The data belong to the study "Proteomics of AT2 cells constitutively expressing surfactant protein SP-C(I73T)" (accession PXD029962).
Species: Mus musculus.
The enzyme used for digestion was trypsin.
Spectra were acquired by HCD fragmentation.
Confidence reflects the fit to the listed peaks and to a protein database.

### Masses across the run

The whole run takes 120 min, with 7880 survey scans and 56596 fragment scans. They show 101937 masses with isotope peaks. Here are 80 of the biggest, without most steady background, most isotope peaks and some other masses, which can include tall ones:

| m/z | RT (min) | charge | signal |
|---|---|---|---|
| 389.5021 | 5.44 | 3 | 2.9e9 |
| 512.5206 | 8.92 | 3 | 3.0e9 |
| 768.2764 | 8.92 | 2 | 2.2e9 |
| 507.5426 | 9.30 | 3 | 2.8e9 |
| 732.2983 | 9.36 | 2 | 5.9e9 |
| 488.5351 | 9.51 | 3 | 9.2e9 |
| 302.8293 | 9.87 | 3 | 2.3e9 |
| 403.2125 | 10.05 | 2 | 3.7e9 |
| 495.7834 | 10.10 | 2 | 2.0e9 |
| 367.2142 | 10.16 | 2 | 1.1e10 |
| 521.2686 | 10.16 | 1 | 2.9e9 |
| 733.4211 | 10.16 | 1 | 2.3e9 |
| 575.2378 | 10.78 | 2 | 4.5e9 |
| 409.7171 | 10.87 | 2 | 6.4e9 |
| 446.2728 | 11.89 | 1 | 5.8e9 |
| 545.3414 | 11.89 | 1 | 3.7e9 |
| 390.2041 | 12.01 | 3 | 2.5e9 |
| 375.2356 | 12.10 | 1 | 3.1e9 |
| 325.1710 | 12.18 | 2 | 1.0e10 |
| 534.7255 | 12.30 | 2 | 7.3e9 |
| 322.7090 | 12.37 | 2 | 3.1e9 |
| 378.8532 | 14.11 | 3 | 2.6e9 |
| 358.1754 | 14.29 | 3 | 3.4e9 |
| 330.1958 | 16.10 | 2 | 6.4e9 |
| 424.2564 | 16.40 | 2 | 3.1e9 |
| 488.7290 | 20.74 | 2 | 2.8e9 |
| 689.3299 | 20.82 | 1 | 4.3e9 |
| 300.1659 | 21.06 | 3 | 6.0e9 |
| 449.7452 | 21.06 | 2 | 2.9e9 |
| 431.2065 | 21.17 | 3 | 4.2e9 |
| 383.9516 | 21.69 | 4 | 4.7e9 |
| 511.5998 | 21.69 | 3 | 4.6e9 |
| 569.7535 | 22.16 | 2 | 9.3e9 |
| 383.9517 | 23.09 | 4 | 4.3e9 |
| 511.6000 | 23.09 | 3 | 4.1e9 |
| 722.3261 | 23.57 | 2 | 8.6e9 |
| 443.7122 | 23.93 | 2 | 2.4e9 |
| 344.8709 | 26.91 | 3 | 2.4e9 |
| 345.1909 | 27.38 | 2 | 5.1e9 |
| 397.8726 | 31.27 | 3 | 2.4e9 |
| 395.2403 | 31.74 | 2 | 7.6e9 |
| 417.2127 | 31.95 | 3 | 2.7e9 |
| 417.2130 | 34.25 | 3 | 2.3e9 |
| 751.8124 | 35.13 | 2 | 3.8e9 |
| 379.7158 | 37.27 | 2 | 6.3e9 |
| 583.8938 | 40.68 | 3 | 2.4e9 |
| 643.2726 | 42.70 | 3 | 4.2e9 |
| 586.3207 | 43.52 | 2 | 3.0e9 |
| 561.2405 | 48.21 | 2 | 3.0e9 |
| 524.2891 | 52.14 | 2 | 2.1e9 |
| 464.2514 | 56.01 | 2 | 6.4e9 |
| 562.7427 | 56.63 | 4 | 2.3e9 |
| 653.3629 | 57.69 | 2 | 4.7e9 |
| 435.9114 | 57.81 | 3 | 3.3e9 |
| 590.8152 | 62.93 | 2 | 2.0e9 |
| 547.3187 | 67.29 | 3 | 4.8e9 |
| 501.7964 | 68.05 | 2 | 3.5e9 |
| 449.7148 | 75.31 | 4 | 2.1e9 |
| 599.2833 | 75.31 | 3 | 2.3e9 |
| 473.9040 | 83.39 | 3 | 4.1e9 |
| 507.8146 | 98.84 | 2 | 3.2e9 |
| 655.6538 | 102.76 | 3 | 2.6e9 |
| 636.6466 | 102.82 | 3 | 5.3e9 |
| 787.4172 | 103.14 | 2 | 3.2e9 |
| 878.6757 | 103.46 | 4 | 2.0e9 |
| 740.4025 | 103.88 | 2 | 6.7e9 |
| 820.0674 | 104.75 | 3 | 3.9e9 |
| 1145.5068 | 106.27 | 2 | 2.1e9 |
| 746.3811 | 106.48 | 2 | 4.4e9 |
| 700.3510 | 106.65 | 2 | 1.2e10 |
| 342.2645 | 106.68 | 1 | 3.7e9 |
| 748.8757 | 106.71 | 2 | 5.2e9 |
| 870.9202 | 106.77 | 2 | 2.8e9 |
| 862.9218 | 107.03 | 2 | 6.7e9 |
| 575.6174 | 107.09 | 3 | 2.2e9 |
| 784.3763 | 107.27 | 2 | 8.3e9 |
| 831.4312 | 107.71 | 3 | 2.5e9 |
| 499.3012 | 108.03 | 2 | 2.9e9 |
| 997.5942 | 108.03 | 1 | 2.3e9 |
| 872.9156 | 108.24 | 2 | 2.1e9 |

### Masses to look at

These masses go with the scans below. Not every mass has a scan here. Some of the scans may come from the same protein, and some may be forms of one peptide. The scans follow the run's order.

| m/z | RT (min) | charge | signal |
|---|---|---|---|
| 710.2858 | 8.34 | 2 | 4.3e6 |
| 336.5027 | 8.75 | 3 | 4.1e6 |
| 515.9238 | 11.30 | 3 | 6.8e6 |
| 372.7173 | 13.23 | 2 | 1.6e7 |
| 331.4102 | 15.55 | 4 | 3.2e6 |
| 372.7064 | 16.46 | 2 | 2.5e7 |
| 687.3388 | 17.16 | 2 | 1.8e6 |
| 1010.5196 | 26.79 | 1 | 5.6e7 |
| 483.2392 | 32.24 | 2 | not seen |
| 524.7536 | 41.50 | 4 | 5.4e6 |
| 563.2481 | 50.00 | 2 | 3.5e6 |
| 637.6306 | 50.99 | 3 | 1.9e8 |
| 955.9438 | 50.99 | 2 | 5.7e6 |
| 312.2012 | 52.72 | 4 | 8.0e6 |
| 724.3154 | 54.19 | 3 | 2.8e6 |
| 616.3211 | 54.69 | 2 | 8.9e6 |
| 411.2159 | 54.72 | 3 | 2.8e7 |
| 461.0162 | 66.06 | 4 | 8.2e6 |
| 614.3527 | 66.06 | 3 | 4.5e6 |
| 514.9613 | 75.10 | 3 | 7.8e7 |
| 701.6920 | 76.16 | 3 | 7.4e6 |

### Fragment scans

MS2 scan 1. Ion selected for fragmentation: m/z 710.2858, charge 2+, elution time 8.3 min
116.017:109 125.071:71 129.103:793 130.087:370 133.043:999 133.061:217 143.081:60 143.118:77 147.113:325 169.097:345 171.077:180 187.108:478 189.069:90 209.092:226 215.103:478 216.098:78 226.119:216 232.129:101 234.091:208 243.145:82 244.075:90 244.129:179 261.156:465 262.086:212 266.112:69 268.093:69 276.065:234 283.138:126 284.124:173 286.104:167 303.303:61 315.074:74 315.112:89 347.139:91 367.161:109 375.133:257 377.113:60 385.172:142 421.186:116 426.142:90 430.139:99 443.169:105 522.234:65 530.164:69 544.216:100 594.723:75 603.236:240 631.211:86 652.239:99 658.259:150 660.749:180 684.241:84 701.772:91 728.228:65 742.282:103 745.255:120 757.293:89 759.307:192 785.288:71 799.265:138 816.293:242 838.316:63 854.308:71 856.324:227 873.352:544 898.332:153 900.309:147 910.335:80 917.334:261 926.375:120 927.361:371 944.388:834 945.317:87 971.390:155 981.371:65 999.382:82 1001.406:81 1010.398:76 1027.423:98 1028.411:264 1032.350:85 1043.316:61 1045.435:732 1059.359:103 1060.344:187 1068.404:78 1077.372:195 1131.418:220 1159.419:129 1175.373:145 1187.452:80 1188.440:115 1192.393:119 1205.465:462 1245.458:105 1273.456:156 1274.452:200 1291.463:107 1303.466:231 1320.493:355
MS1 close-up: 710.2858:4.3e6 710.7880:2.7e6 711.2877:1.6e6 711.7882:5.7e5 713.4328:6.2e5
Candidate: no reliable match

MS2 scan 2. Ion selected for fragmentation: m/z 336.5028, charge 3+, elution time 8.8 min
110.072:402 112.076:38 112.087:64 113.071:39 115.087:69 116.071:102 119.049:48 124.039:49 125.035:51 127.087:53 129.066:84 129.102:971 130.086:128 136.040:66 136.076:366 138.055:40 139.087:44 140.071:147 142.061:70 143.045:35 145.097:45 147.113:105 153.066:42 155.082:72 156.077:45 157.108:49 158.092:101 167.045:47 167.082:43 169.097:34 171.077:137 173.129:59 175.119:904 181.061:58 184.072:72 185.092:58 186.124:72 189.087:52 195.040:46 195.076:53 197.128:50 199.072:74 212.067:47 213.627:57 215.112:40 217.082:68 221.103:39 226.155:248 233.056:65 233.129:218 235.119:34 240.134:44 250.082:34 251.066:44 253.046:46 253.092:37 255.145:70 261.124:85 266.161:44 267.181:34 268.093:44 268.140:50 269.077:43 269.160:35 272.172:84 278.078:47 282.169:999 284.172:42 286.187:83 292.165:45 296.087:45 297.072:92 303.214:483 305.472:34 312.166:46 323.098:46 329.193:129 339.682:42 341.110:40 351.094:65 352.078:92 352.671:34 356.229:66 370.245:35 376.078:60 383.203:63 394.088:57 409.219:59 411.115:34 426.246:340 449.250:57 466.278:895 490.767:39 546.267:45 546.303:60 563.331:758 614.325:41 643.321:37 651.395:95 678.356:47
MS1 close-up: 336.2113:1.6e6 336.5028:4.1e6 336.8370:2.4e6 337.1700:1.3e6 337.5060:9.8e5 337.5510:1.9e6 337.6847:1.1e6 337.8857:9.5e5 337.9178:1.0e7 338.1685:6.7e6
Candidate: NNTDPYKR
Match probability: 99%
What each peak is:
imm. R-NH3	112.09
imm. Y	136.08
y1-H2O	157.11
y1-NH3	158.09
y1	175.12
int. TD-CO	189.09
int. TD-H2O	199.07
b2-NH3	212.07
int. TD	217.08
int. PY-CO	233.13
int. PY	261.12
y4^2+	282.17
y2-NH3	286.19
int. YK	292.17
y2	303.21
y5^2+	339.68
y3-NH3	449.25
y3	466.28
y4-NH3	546.30
y4	563.33
y5	678.36
Further peaks fit a co-eluting peptide: AGKVPKPGPR, charge 3, m/z 336.21; its peaks: b2 129.07, y2 272.17, y3 329.19, b4 356.23, y4 426.25, y6 651.40

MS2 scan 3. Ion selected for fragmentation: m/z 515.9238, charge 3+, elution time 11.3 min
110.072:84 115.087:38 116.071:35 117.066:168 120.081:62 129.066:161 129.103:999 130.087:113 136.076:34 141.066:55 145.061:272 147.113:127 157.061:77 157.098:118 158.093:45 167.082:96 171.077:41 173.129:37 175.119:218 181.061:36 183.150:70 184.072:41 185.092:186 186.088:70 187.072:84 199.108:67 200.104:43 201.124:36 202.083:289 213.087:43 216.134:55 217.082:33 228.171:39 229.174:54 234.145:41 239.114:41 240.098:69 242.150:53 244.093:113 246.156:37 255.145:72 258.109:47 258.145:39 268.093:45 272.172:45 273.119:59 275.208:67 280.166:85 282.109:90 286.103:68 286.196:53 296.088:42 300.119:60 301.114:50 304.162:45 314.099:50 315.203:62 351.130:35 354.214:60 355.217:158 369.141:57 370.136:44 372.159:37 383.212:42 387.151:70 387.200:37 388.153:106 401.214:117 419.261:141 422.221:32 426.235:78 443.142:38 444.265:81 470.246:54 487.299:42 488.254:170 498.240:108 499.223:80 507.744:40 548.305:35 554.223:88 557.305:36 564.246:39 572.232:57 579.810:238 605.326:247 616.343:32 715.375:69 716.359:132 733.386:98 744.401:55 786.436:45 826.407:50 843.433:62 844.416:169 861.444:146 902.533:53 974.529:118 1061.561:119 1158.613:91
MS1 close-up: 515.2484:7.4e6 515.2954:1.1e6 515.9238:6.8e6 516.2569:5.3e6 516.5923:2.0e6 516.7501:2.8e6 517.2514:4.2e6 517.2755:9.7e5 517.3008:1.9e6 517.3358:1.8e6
Candidate: SGGADPSLQQGEGSKK
Match probability: 99%
What each peak is:
a2	117.07
y1-H2O	129.10
y1-NH3	130.09
b2	145.06
y1	147.11
b3-H2O	184.07
int. GGA	186.09
b3	202.08
int. GAD	244.09
b4	273.12
y2	275.21
int. DPS-H2O	282.11
int. DPS	300.12
int. GGAD	301.11
b5-H2O	370.14
y4	419.26
y8-H2O^2+	422.22
int. PSLQ	426.24
y5	548.31
b7-H2O	554.22
b7	572.23
y11^2+	579.81
y6	605.33
y7-H2O	715.38
y7-NH3	716.36
y7	733.39
y8-H2O	843.43
y8-NH3	844.42
y8	861.44
y9	974.53
y10	1061.56
y11	1158.61

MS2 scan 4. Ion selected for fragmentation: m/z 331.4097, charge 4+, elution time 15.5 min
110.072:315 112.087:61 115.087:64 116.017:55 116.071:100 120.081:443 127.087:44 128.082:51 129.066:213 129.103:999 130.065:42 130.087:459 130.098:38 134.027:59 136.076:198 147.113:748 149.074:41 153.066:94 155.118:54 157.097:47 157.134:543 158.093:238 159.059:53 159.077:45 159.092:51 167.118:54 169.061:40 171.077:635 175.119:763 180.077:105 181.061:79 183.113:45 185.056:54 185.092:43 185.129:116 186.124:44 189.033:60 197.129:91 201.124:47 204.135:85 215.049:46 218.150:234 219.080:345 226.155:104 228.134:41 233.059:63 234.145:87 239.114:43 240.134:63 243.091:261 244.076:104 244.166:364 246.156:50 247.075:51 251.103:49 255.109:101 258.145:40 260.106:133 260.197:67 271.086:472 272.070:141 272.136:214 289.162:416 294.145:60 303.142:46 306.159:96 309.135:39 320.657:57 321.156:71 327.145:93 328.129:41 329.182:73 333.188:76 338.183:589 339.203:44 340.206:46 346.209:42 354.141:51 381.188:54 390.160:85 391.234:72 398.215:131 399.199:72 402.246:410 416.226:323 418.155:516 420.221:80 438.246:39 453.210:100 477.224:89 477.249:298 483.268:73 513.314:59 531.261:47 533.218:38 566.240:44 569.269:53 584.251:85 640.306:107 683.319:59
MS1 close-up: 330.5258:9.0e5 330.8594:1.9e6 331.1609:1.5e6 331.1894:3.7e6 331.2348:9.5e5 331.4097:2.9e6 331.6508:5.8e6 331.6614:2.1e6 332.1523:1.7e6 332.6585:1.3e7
Candidate: ASKDTHVMDYR
Match probability: 99%
What each peak is:
imm. H	110.07
imm. R-NH3	112.09
imm. Y	136.08
y1-NH3	158.09
b2	159.08
y1	175.12
b6^2+	320.66
y2-NH3	321.16
y2	338.18
y3	453.21
y4-H2O	566.24
y4	584.25
b6	640.31
y5	683.32

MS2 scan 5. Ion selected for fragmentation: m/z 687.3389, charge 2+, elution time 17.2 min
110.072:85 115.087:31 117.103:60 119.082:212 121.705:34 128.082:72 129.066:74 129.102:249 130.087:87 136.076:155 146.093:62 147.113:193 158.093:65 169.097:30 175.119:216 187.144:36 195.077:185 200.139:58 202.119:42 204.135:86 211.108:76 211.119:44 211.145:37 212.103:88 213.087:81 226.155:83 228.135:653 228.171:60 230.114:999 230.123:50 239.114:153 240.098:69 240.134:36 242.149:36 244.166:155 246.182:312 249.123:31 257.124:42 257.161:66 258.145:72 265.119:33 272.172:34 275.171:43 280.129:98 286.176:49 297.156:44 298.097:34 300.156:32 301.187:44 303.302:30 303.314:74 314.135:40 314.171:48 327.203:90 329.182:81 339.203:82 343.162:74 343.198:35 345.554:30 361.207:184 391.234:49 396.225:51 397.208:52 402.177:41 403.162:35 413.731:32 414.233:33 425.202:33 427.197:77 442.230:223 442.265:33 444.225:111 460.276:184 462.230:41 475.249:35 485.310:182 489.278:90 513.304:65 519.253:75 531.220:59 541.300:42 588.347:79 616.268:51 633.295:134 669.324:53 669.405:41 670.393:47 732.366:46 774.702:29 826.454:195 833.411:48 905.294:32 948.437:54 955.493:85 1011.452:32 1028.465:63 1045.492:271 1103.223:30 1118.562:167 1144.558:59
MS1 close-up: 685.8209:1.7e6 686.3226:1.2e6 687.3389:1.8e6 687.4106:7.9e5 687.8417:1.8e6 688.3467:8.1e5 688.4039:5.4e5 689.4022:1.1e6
Candidate: TQVPDTVNGGNSGK
Match probability: 99%
What each peak is:
y1-H2O	129.10
y1-NH3	130.09
y1	147.11
a2	202.12
y2	204.14
b2-H2O	212.10
b2-NH3	213.09
b2	230.11
a3	301.19
int. PDT	314.14
b3	329.18
y5-H2O	444.23
y5	462.23
y6	519.25
y7-NH3	616.27
y7	633.30
y8	732.37
y9	833.41
y10	948.44
y11-NH3	1028.47
y11	1045.49
y12	1144.56

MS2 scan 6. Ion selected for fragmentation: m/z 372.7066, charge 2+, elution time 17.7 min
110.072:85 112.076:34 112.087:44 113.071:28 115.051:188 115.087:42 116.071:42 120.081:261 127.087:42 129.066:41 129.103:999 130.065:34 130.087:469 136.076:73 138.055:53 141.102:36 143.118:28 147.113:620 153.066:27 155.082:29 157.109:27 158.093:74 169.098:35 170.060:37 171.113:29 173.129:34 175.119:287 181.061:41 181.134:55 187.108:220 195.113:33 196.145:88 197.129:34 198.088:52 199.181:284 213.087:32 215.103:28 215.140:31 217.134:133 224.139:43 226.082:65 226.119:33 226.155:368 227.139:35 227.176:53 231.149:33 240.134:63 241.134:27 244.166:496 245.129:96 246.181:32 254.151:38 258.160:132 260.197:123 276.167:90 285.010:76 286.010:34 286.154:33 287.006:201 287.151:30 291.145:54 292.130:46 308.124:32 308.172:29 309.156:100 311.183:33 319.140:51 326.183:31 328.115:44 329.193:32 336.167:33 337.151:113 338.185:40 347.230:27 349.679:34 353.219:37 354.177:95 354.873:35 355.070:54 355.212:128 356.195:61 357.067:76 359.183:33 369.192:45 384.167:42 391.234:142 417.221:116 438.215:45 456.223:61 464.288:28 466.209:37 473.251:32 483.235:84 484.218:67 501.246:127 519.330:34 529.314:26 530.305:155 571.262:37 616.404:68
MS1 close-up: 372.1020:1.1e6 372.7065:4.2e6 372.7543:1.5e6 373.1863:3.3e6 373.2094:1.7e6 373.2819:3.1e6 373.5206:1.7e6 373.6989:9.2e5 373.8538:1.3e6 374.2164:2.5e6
Candidate: unidentified

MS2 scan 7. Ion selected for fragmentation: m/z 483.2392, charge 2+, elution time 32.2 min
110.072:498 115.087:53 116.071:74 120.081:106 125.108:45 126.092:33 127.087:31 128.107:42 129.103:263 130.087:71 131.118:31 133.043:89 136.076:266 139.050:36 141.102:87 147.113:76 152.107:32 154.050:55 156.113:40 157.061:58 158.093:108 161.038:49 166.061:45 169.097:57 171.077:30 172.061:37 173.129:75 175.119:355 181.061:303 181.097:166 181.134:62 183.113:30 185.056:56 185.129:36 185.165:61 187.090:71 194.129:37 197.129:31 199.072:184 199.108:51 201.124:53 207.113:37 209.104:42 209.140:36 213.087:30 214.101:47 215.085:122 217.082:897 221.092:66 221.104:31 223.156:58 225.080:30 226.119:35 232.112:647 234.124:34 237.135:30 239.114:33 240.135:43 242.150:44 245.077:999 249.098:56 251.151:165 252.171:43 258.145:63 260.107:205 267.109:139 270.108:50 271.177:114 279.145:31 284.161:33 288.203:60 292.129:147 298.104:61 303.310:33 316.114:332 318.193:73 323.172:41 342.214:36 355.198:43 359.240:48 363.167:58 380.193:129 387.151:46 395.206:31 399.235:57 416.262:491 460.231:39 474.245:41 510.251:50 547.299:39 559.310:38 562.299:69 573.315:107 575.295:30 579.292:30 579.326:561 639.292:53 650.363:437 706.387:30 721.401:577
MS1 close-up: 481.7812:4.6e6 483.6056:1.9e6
Candidate: DEAAYGALR
Match probability: 99%
What each peak is:
imm. Y	136.08
y1-NH3	158.09
y1	175.12
int. AL	185.13
a2	217.08
int. YG	221.09
int. GAL	242.15
b2	245.08
y2-NH3	271.18
y2	288.20
int. AYG	292.13
b3-H2O	298.10
b3	316.11
y3-NH3	342.21
y3	359.24
int. AAYG	363.17
b4	387.15
y4-NH3	399.24
y4	416.26
y5-NH3	562.30
y5	579.33
y6	650.36
y7	721.40

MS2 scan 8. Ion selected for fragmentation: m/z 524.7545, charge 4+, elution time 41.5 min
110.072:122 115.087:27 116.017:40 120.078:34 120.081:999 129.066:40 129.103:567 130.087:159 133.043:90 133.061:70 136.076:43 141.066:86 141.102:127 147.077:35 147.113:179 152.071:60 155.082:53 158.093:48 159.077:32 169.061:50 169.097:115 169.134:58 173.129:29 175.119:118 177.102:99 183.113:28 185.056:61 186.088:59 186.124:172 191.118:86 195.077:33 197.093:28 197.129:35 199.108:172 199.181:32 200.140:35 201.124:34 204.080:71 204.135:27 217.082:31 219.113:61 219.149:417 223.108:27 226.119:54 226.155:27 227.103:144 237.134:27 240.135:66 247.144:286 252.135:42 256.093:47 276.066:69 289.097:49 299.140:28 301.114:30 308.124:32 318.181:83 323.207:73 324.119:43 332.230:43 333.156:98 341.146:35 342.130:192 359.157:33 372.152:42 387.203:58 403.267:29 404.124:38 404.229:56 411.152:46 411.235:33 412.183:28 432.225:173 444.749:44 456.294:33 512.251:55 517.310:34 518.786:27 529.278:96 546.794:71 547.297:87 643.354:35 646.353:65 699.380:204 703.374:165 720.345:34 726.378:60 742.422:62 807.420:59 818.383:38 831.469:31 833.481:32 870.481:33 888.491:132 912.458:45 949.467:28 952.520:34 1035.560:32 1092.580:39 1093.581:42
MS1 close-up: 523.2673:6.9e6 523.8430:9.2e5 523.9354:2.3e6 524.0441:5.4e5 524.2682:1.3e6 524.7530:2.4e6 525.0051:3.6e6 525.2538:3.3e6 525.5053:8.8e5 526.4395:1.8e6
Candidate: VFANPEDC(cam)AGFGKGENAK(cam)K
Match probability: 75%
What each peak is:
imm. F	120.08
y1-H2O	129.10
y1-NH3	130.09
imm. C(cam)	133.04
y1	147.11
a2	219.15
b2	247.14
int. C(cam)AG	289.10
int. GEN	301.11
b3	318.18
int. PED-H2O	324.12
y2	332.23
int. FAN	333.16
int. NPE	341.15
int. PED	342.13
int. GENA	372.15
y3	403.27
int. DC(cam)AG	404.12
a4	404.23
int. ANPE	412.18
b4	432.23
y8^2+	444.75
b5-NH3	512.25
y4	517.31
b5	529.28
y10^2+	546.79
y10^2+ 13C	547.30
y5	646.35
y6	703.37
y7	831.47
y8-H2O	870.48
y8	888.49
y9	1035.56
y10	1092.58
y10 13C	1093.58

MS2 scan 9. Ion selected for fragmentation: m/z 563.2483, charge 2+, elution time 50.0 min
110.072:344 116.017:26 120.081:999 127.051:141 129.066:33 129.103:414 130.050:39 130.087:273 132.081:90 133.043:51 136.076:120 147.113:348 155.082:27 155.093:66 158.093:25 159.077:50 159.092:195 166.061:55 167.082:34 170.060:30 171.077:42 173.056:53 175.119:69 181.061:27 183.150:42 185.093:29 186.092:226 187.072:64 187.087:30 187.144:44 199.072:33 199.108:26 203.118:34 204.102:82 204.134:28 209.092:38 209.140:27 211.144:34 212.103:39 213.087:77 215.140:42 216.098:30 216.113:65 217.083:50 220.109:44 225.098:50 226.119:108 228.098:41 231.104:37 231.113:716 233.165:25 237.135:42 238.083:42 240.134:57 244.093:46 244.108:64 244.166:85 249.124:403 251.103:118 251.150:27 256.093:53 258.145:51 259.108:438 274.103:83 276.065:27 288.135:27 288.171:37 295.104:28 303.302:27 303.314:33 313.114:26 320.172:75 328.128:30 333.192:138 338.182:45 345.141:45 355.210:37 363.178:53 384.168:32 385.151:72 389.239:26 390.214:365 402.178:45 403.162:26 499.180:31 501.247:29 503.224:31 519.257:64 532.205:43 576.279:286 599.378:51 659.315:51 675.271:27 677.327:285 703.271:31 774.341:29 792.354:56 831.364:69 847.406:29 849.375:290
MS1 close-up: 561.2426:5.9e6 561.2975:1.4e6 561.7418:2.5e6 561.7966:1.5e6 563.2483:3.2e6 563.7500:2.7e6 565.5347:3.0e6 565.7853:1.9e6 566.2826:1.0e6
Candidate: EFGDTGEGWK
Match probability: 99%
What each peak is:
imm. F	120.08
y1-H2O	129.10
y1-NH3	130.09
y1	147.11
int. TG	159.08
imm. W	159.09
int. GD	173.06
int. GE	187.07
int. DT-H2O	199.07
int. GW-CO	216.11
int. DT	217.08
int. GEG	244.09
int. GW	244.11
a2	249.12
int. GDT-H2O	256.09
b2-H2O	259.11
int. GDT	274.10
y2	333.19
int. TGEG	345.14
y3	390.21
y4-H2O	501.25
y4	519.26
b5-H2O	532.21
y5	576.28
y6-H2O	659.32
y6	677.33
y7-H2O	774.34
y7	792.35
y8-H2O	831.36
y8	849.38

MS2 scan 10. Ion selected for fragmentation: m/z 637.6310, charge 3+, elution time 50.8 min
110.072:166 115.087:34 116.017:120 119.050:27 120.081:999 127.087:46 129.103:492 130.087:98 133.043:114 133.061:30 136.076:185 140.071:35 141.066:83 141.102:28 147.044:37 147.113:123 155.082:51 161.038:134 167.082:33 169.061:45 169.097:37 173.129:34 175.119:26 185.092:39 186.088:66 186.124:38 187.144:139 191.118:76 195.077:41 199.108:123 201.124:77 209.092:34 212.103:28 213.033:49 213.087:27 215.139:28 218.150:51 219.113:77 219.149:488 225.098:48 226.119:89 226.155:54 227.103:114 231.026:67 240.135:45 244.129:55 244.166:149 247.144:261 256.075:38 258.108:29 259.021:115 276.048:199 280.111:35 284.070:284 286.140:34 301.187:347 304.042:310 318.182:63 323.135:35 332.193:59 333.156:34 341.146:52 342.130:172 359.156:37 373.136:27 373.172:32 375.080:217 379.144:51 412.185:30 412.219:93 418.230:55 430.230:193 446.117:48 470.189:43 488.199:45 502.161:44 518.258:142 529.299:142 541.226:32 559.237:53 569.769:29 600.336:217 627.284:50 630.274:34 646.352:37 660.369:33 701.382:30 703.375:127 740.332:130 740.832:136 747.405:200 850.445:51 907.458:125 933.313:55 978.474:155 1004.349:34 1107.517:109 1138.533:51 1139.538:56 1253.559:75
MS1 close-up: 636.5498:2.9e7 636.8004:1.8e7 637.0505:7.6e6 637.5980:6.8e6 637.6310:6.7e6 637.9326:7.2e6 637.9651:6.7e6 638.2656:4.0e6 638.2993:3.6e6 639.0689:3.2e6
Candidate: VFANPEDC(cam)AGFGKGENAK
Match probability: 99%
What each peak is:
imm. F	120.08
y1-H2O	129.10
y1-NH3	130.09
imm. C(cam)	133.04
y1	147.11
y2-NH3	201.12
y2	218.15
a2	219.15
b2	247.14
b3	318.18
int. NPE-H2O	323.14
y3	332.19
int. FAN	333.16
int. NPE	341.15
int. PED	342.13
int. ANPE	412.19
int. PEDC(cam)	502.16
y5	518.26
y11^2+	569.77
y12^2+	627.28
y6	646.35
y7	703.38
y14^2+	740.33
y14^2+ 13C	740.83
y8	850.45
y9	907.46
y11	1138.53
y11 13C	1139.54
y12	1253.56

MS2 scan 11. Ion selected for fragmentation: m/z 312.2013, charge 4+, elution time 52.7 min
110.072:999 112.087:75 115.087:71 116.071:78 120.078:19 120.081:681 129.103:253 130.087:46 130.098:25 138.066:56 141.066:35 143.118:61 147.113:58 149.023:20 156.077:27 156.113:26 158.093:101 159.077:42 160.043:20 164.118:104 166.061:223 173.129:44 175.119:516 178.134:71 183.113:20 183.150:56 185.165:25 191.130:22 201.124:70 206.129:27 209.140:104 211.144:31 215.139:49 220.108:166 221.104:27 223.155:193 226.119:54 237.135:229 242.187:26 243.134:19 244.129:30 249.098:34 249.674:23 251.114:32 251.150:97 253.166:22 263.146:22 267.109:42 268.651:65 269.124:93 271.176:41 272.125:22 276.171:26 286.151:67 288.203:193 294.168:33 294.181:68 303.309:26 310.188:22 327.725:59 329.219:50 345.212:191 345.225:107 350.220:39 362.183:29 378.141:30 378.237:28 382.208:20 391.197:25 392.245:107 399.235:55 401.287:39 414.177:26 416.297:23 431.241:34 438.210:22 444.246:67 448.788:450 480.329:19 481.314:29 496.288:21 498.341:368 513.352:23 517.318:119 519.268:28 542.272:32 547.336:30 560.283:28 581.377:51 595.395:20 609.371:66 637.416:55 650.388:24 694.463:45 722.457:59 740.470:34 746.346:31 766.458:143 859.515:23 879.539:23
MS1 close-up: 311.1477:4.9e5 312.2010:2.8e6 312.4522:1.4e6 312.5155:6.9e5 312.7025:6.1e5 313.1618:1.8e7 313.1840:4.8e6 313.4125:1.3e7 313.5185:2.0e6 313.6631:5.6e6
Candidate: LVHIERPILR
Match probability: 99%
What each peak is:
imm. H	110.07
imm. R-NH3	112.09
y1-NH3	158.09
y1	175.12
int. PI-CO	183.15
a2	185.17
int. VH-CO	209.14
int. PI	211.14
int. IE-CO	215.14
int. HI-CO	223.16
int. VH	237.14
int. IE	243.13
y4^2+	249.67
int. HI	251.15
y2-NH3	271.18
int. ER	286.15
y2	288.20
y5^2+	327.73
y8^3+	345.21
b3	350.22
y9^3+	378.24
y6^2+	392.25
int. IER	399.24
y3	401.29
y7^2+	448.79
y4-H2O	480.33
y4-NH3	481.31
int. IERP	496.29
y4	498.34
y8^2+	517.32
y5-NH3	637.42
y6-NH3	766.46
y7-NH3	879.54

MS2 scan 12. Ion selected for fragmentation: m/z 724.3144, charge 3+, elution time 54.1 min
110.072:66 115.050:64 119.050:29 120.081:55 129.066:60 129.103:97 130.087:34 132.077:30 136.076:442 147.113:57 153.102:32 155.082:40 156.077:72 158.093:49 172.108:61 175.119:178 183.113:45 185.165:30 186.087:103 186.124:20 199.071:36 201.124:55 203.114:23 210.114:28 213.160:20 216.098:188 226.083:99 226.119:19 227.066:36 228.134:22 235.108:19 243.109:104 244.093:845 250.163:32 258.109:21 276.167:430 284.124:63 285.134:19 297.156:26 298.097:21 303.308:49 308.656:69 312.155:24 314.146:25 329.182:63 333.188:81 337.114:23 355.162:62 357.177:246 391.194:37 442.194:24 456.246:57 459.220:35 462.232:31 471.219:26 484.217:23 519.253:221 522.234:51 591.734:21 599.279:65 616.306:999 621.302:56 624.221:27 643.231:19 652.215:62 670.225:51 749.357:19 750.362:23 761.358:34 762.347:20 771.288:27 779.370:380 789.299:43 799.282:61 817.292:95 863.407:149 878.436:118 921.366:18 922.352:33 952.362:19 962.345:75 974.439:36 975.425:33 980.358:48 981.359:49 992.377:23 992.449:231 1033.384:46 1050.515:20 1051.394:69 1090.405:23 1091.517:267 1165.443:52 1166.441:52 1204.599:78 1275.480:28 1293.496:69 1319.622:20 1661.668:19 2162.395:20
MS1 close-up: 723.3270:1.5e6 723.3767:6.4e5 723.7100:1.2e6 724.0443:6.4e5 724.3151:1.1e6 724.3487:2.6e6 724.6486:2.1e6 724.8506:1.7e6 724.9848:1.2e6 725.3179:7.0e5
Candidate: ENEC(cam)HFYAGGQVYPGEASR
Match probability: 99%
What each peak is:
imm. H	110.07
int. GG	115.05
imm. F	120.08
int. AG	129.07
imm. Y	136.08
int. PG	155.08
y1-NH3	158.09
y1	175.12
int. GQ	186.09
a2	216.10
b2-H2O	226.08
b2-NH3	227.07
int. QV	228.13
int. YA	235.11
int. GGQ	243.11
b2	244.09
int. GEA	258.11
int. PGE	284.12
int. HF	285.13
int. C(cam)H	298.10
y6^2+	308.66
int. AGGQ	314.15
y3	333.19
int. PGEA	355.16
int. PGEAS	442.19
y4	462.23
y5	519.25
y6-NH3	599.28
y6	616.31
b5-H2O	652.22
b5	670.23
y7-H2O	761.36
y7-NH3	762.35
y7	779.37
a6	789.30
b6-H2O	799.28
b6	817.29
y8	878.44
a7	952.36
b7-H2O	962.35
b7	980.36
b7 13C	981.36
b8-H2O	1033.38
b8	1051.39
b9-H2O	1090.41
b10	1165.44
b10 13C	1166.44
b11-H2O	1275.48
b11	1293.50

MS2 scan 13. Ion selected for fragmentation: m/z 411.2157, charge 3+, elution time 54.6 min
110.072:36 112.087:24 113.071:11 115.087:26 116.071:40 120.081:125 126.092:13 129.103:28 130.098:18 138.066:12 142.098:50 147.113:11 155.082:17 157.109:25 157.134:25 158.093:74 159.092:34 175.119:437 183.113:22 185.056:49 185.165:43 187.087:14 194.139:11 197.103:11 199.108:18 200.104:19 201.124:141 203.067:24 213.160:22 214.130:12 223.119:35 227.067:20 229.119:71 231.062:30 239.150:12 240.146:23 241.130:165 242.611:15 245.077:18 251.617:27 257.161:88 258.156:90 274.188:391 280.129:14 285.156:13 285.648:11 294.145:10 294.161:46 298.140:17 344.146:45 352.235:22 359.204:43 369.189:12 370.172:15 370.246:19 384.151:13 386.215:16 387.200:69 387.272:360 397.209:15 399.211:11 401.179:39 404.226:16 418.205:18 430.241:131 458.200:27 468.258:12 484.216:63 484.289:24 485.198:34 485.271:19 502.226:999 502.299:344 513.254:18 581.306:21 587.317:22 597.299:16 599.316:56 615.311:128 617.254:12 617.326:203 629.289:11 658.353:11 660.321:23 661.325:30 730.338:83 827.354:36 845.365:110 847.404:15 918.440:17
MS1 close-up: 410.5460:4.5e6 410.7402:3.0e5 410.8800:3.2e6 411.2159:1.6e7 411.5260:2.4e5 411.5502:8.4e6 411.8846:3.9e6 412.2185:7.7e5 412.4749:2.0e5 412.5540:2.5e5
Candidate: TREDLDDLVR
Match probability: 99%
What each peak is:
imm. R-NH3	112.09
y1-H2O	157.11
y1-NH3	158.09
y1	175.12
int. LV-CO	185.17
y3^2+	194.14
int. DL-CO	201.12
int. DD-CO	203.07
int. LV	213.16
int. ED-H2O	227.07
int. DL	229.12
int. DD	231.06
b2-H2O	240.15
b2-NH3	241.13
b4-H2O^2+	242.61
int. ED	245.08
b4^2+	251.62
y2-NH3	257.16
b2	258.16
y2	274.19
int. DLD	344.15
a3	359.20
b3-H2O	369.19
b3-NH3	370.17
y3-NH3	370.25
b3	387.20
y3	387.27
int. RED	401.18
b4-H2O	484.22
y4-H2O	484.29
b4-NH3	485.20
y4-NH3	485.27
b4	502.23
y4	502.30
a5	587.32
b5-H2O	597.30
y5-H2O	599.32
b5	615.31
y5	617.33
b6	730.34
b7-H2O	827.35
b7	845.37

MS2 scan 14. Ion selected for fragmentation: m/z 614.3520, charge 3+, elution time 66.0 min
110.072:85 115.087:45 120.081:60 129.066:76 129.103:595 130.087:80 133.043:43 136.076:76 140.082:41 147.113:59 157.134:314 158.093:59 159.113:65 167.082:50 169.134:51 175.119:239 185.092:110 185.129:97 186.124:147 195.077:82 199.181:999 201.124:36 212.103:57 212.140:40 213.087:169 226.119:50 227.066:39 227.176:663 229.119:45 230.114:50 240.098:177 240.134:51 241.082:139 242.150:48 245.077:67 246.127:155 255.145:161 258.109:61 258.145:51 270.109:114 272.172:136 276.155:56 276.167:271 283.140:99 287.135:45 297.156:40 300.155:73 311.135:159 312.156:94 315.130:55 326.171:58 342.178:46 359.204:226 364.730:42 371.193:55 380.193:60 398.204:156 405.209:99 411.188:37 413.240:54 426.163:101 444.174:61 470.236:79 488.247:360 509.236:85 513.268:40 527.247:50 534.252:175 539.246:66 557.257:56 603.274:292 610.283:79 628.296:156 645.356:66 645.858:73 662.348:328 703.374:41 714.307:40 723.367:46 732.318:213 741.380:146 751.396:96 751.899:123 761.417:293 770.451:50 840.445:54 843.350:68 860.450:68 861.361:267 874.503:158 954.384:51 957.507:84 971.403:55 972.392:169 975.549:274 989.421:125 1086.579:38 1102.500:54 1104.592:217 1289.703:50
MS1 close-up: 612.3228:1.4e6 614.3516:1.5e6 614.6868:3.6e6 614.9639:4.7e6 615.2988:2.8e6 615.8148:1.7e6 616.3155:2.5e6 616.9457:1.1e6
Candidate: LLIPDGKETLVKEETR
Match probability: 99%
What each peak is:
y1-NH3	158.09
y1	175.12
a2	199.18
b2	227.18
int. PDG	270.11
y2	276.17
int. IPD	326.17
int. PDGK	398.20
y3	405.21
int. PDGKE	527.25
y4	534.25
y11^2+	645.36
y11^2+ 13C	645.86
y5	662.35
y13^2+	751.40
y13^2+ 13C	751.90
y6	761.42
y7	874.50
y8	975.55
y9-H2O	1086.58
y9	1104.59
y11	1289.70
Further peaks fit a co-eluting peptide: AIEQADLLQEEDESPR, charge 3, m/z 614.96; its peaks: b2 185.13, y2 272.17, y3 359.20, y4 488.25, b5 513.27, y5 603.27, b6 628.30, y6 732.32, b7 741.38, y7 861.36, y8 989.42, y9 1102.50

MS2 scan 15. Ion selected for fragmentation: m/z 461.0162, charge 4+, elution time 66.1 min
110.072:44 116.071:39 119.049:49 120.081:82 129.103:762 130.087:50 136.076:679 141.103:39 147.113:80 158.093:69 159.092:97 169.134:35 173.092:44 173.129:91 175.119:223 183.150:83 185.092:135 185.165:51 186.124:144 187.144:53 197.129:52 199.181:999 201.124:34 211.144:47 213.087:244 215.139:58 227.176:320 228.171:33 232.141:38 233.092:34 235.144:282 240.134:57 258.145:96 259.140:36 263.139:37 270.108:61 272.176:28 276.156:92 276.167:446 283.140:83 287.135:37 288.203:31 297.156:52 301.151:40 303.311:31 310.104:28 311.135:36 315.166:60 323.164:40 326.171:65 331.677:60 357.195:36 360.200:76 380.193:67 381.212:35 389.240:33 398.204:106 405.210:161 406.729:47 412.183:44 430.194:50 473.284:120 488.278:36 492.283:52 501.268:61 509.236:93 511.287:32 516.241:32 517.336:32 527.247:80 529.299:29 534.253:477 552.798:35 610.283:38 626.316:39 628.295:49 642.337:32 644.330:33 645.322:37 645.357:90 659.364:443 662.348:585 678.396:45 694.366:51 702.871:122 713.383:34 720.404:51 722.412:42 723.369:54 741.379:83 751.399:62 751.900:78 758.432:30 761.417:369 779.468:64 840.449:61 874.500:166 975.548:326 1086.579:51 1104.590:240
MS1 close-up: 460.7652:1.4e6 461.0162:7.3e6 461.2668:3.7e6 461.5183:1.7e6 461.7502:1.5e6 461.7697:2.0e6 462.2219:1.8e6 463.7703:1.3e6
Same neutral mass as scan 14, in a different charge state and at about the same time. Shared peaks include that scan's y4, y5, y6, y7, y8, y9, y11^2+ and y13^2+.
Candidate: LLIPDGKETLVKEETR
Match probability: 99%
What each peak is:
y1-NH3	158.09
y1	175.12
int. IP-CO	183.15
int. PD-CO	185.09
int. GK	186.12
int. TL-CO	187.14
int. TL-H2O	197.13
a2	199.18
int. IP	211.14
int. PD	213.09
int. TL	215.14
b2	227.18
int. VK	228.17
int. KE-H2O	240.13
int. KE	258.15
y2-NH3	259.14
int. PDG	270.11
y2	276.17
int. GKE-H2O	297.16
int. DGK	301.15
int. GKE	315.17
y5-NH3^2+	323.16
int. IPD	326.17
y5^2+	331.68
y6^2+	381.21
int. PDGK	398.20
y3	405.21
int. DGKE	430.19
y8^2+	488.28
y13^3+	501.27
y4-H2O	516.24
int. PDGKE	527.25
y4	534.25
y9^2+	552.80
int. PDGKET	628.30
y5-H2O	644.33
y5-NH3	645.32
y11^2+	645.36
y5	662.35
y12^2+	702.87
y13^2+	751.40
y13^2+ 13C	751.90
y6	761.42
y7	874.50
y8	975.55
y9-H2O	1086.58
y9	1104.59

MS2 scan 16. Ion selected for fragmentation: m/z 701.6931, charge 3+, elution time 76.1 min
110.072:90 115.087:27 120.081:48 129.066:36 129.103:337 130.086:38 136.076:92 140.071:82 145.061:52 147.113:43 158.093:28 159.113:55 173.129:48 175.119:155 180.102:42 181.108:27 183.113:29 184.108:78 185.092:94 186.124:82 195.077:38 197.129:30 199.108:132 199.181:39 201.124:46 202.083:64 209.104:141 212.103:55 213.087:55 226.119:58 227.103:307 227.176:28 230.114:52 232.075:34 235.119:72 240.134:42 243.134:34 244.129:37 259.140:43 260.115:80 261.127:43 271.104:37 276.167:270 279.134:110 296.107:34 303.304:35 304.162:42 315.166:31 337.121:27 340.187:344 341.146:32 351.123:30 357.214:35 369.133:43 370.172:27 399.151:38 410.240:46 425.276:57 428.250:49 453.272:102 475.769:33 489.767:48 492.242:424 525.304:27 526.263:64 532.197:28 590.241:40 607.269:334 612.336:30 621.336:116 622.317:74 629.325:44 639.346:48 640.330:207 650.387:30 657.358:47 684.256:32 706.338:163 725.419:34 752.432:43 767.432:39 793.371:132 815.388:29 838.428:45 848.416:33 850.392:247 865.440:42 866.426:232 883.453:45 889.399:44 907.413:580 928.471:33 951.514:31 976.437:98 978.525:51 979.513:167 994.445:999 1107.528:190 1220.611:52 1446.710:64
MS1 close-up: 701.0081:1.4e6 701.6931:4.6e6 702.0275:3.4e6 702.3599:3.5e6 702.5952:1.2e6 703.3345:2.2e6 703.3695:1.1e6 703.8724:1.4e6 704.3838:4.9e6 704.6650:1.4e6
Candidate: QTEGKIPELLSGGSVDSETR
Match probability: 99%
What each peak is:
int. SG	145.06
y1-NH3	158.09
int. LS-CO	173.13
y1	175.12
int. LS-H2O	183.11
int. GK	186.12
int. PE-CO	199.11
int. LL-CO	199.18
int. LS	201.12
int. SGG	202.08
b2-H2O	212.10
b2-NH3	213.09
int. GSV-H2O	226.12
int. PE	227.10
int. LL	227.18
b2	230.11
int. EL	243.13
int. GSV	244.13
y2-NH3	259.14
y2	276.17
int. EGK	315.17
int. IPE	340.19
b3-H2O	341.15
b4-NH3	399.15
int. EGKI	428.25
int. IPEL	453.27
b9-H2O^2+	489.77
y4	492.24
b5-H2O	526.26
y5-NH3	590.24
y5	607.27
b6-H2O	639.35
b6-NH3	640.33
b6	657.36
y6	706.34
y7	793.37
y8	850.39
b8-H2O	865.44
b8-NH3	866.43
b8	883.45
y9-H2O	889.40
y9	907.41
y18-H2O^2+	928.47
y10-H2O	976.44
b9-H2O	978.53
b9-NH3	979.51
y10	994.45
y11	1107.53
y12	1220.61
y14	1446.71

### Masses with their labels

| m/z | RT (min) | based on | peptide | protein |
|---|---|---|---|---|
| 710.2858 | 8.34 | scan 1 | unknown | - |
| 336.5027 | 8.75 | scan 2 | NNTDPYKR | Nup93 |
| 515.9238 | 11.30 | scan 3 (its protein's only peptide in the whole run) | SGGADPSLQQGEGSKK | Srp19 (rests on one peptide) |
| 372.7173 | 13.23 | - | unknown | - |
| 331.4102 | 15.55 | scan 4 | ASKDTHVMDYR | Psme2 |
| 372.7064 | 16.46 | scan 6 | unknown | - |
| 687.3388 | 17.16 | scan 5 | TQVPDTVNGGNSGK | Rab27b |
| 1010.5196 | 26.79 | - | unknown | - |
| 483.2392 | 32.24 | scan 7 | DEAAYGALR | Psme2 |
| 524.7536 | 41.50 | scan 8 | VFANPEDC(cam)AGFGKGENAK(cam)K (uncertain) | Mgst1, if the peptide is right |
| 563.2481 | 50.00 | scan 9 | EFGDTGEGWK | Nucb1 |
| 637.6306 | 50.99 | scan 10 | VFANPEDC(cam)AGFGKGENAK | Mgst1 |
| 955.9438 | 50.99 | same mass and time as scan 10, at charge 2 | VFANPEDC(cam)AGFGKGENAK | Mgst1 |
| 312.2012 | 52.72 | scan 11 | LVHIERPILR | Dnpep |
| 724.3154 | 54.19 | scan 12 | ENEC(cam)HFYAGGQVYPGEASR | Prdx4 |
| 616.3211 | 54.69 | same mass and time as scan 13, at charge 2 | TREDLDDLVR | Dcxr |
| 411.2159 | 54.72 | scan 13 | TREDLDDLVR | Dcxr |
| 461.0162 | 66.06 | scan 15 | LLIPDGKETLVKEETR | Ager |
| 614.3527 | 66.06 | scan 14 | LLIPDGKETLVKEETR | Ager |
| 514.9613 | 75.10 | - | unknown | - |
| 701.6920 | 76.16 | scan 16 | QTEGKIPELLSGGSVDSETR | Serpinb9 |

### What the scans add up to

- Scans 4 and 7: 2 peptides of Proteasome activator complex subunit 2 (Psme2, P97372). These scans cover residues 178-188 and 195-203 of its 239 residues.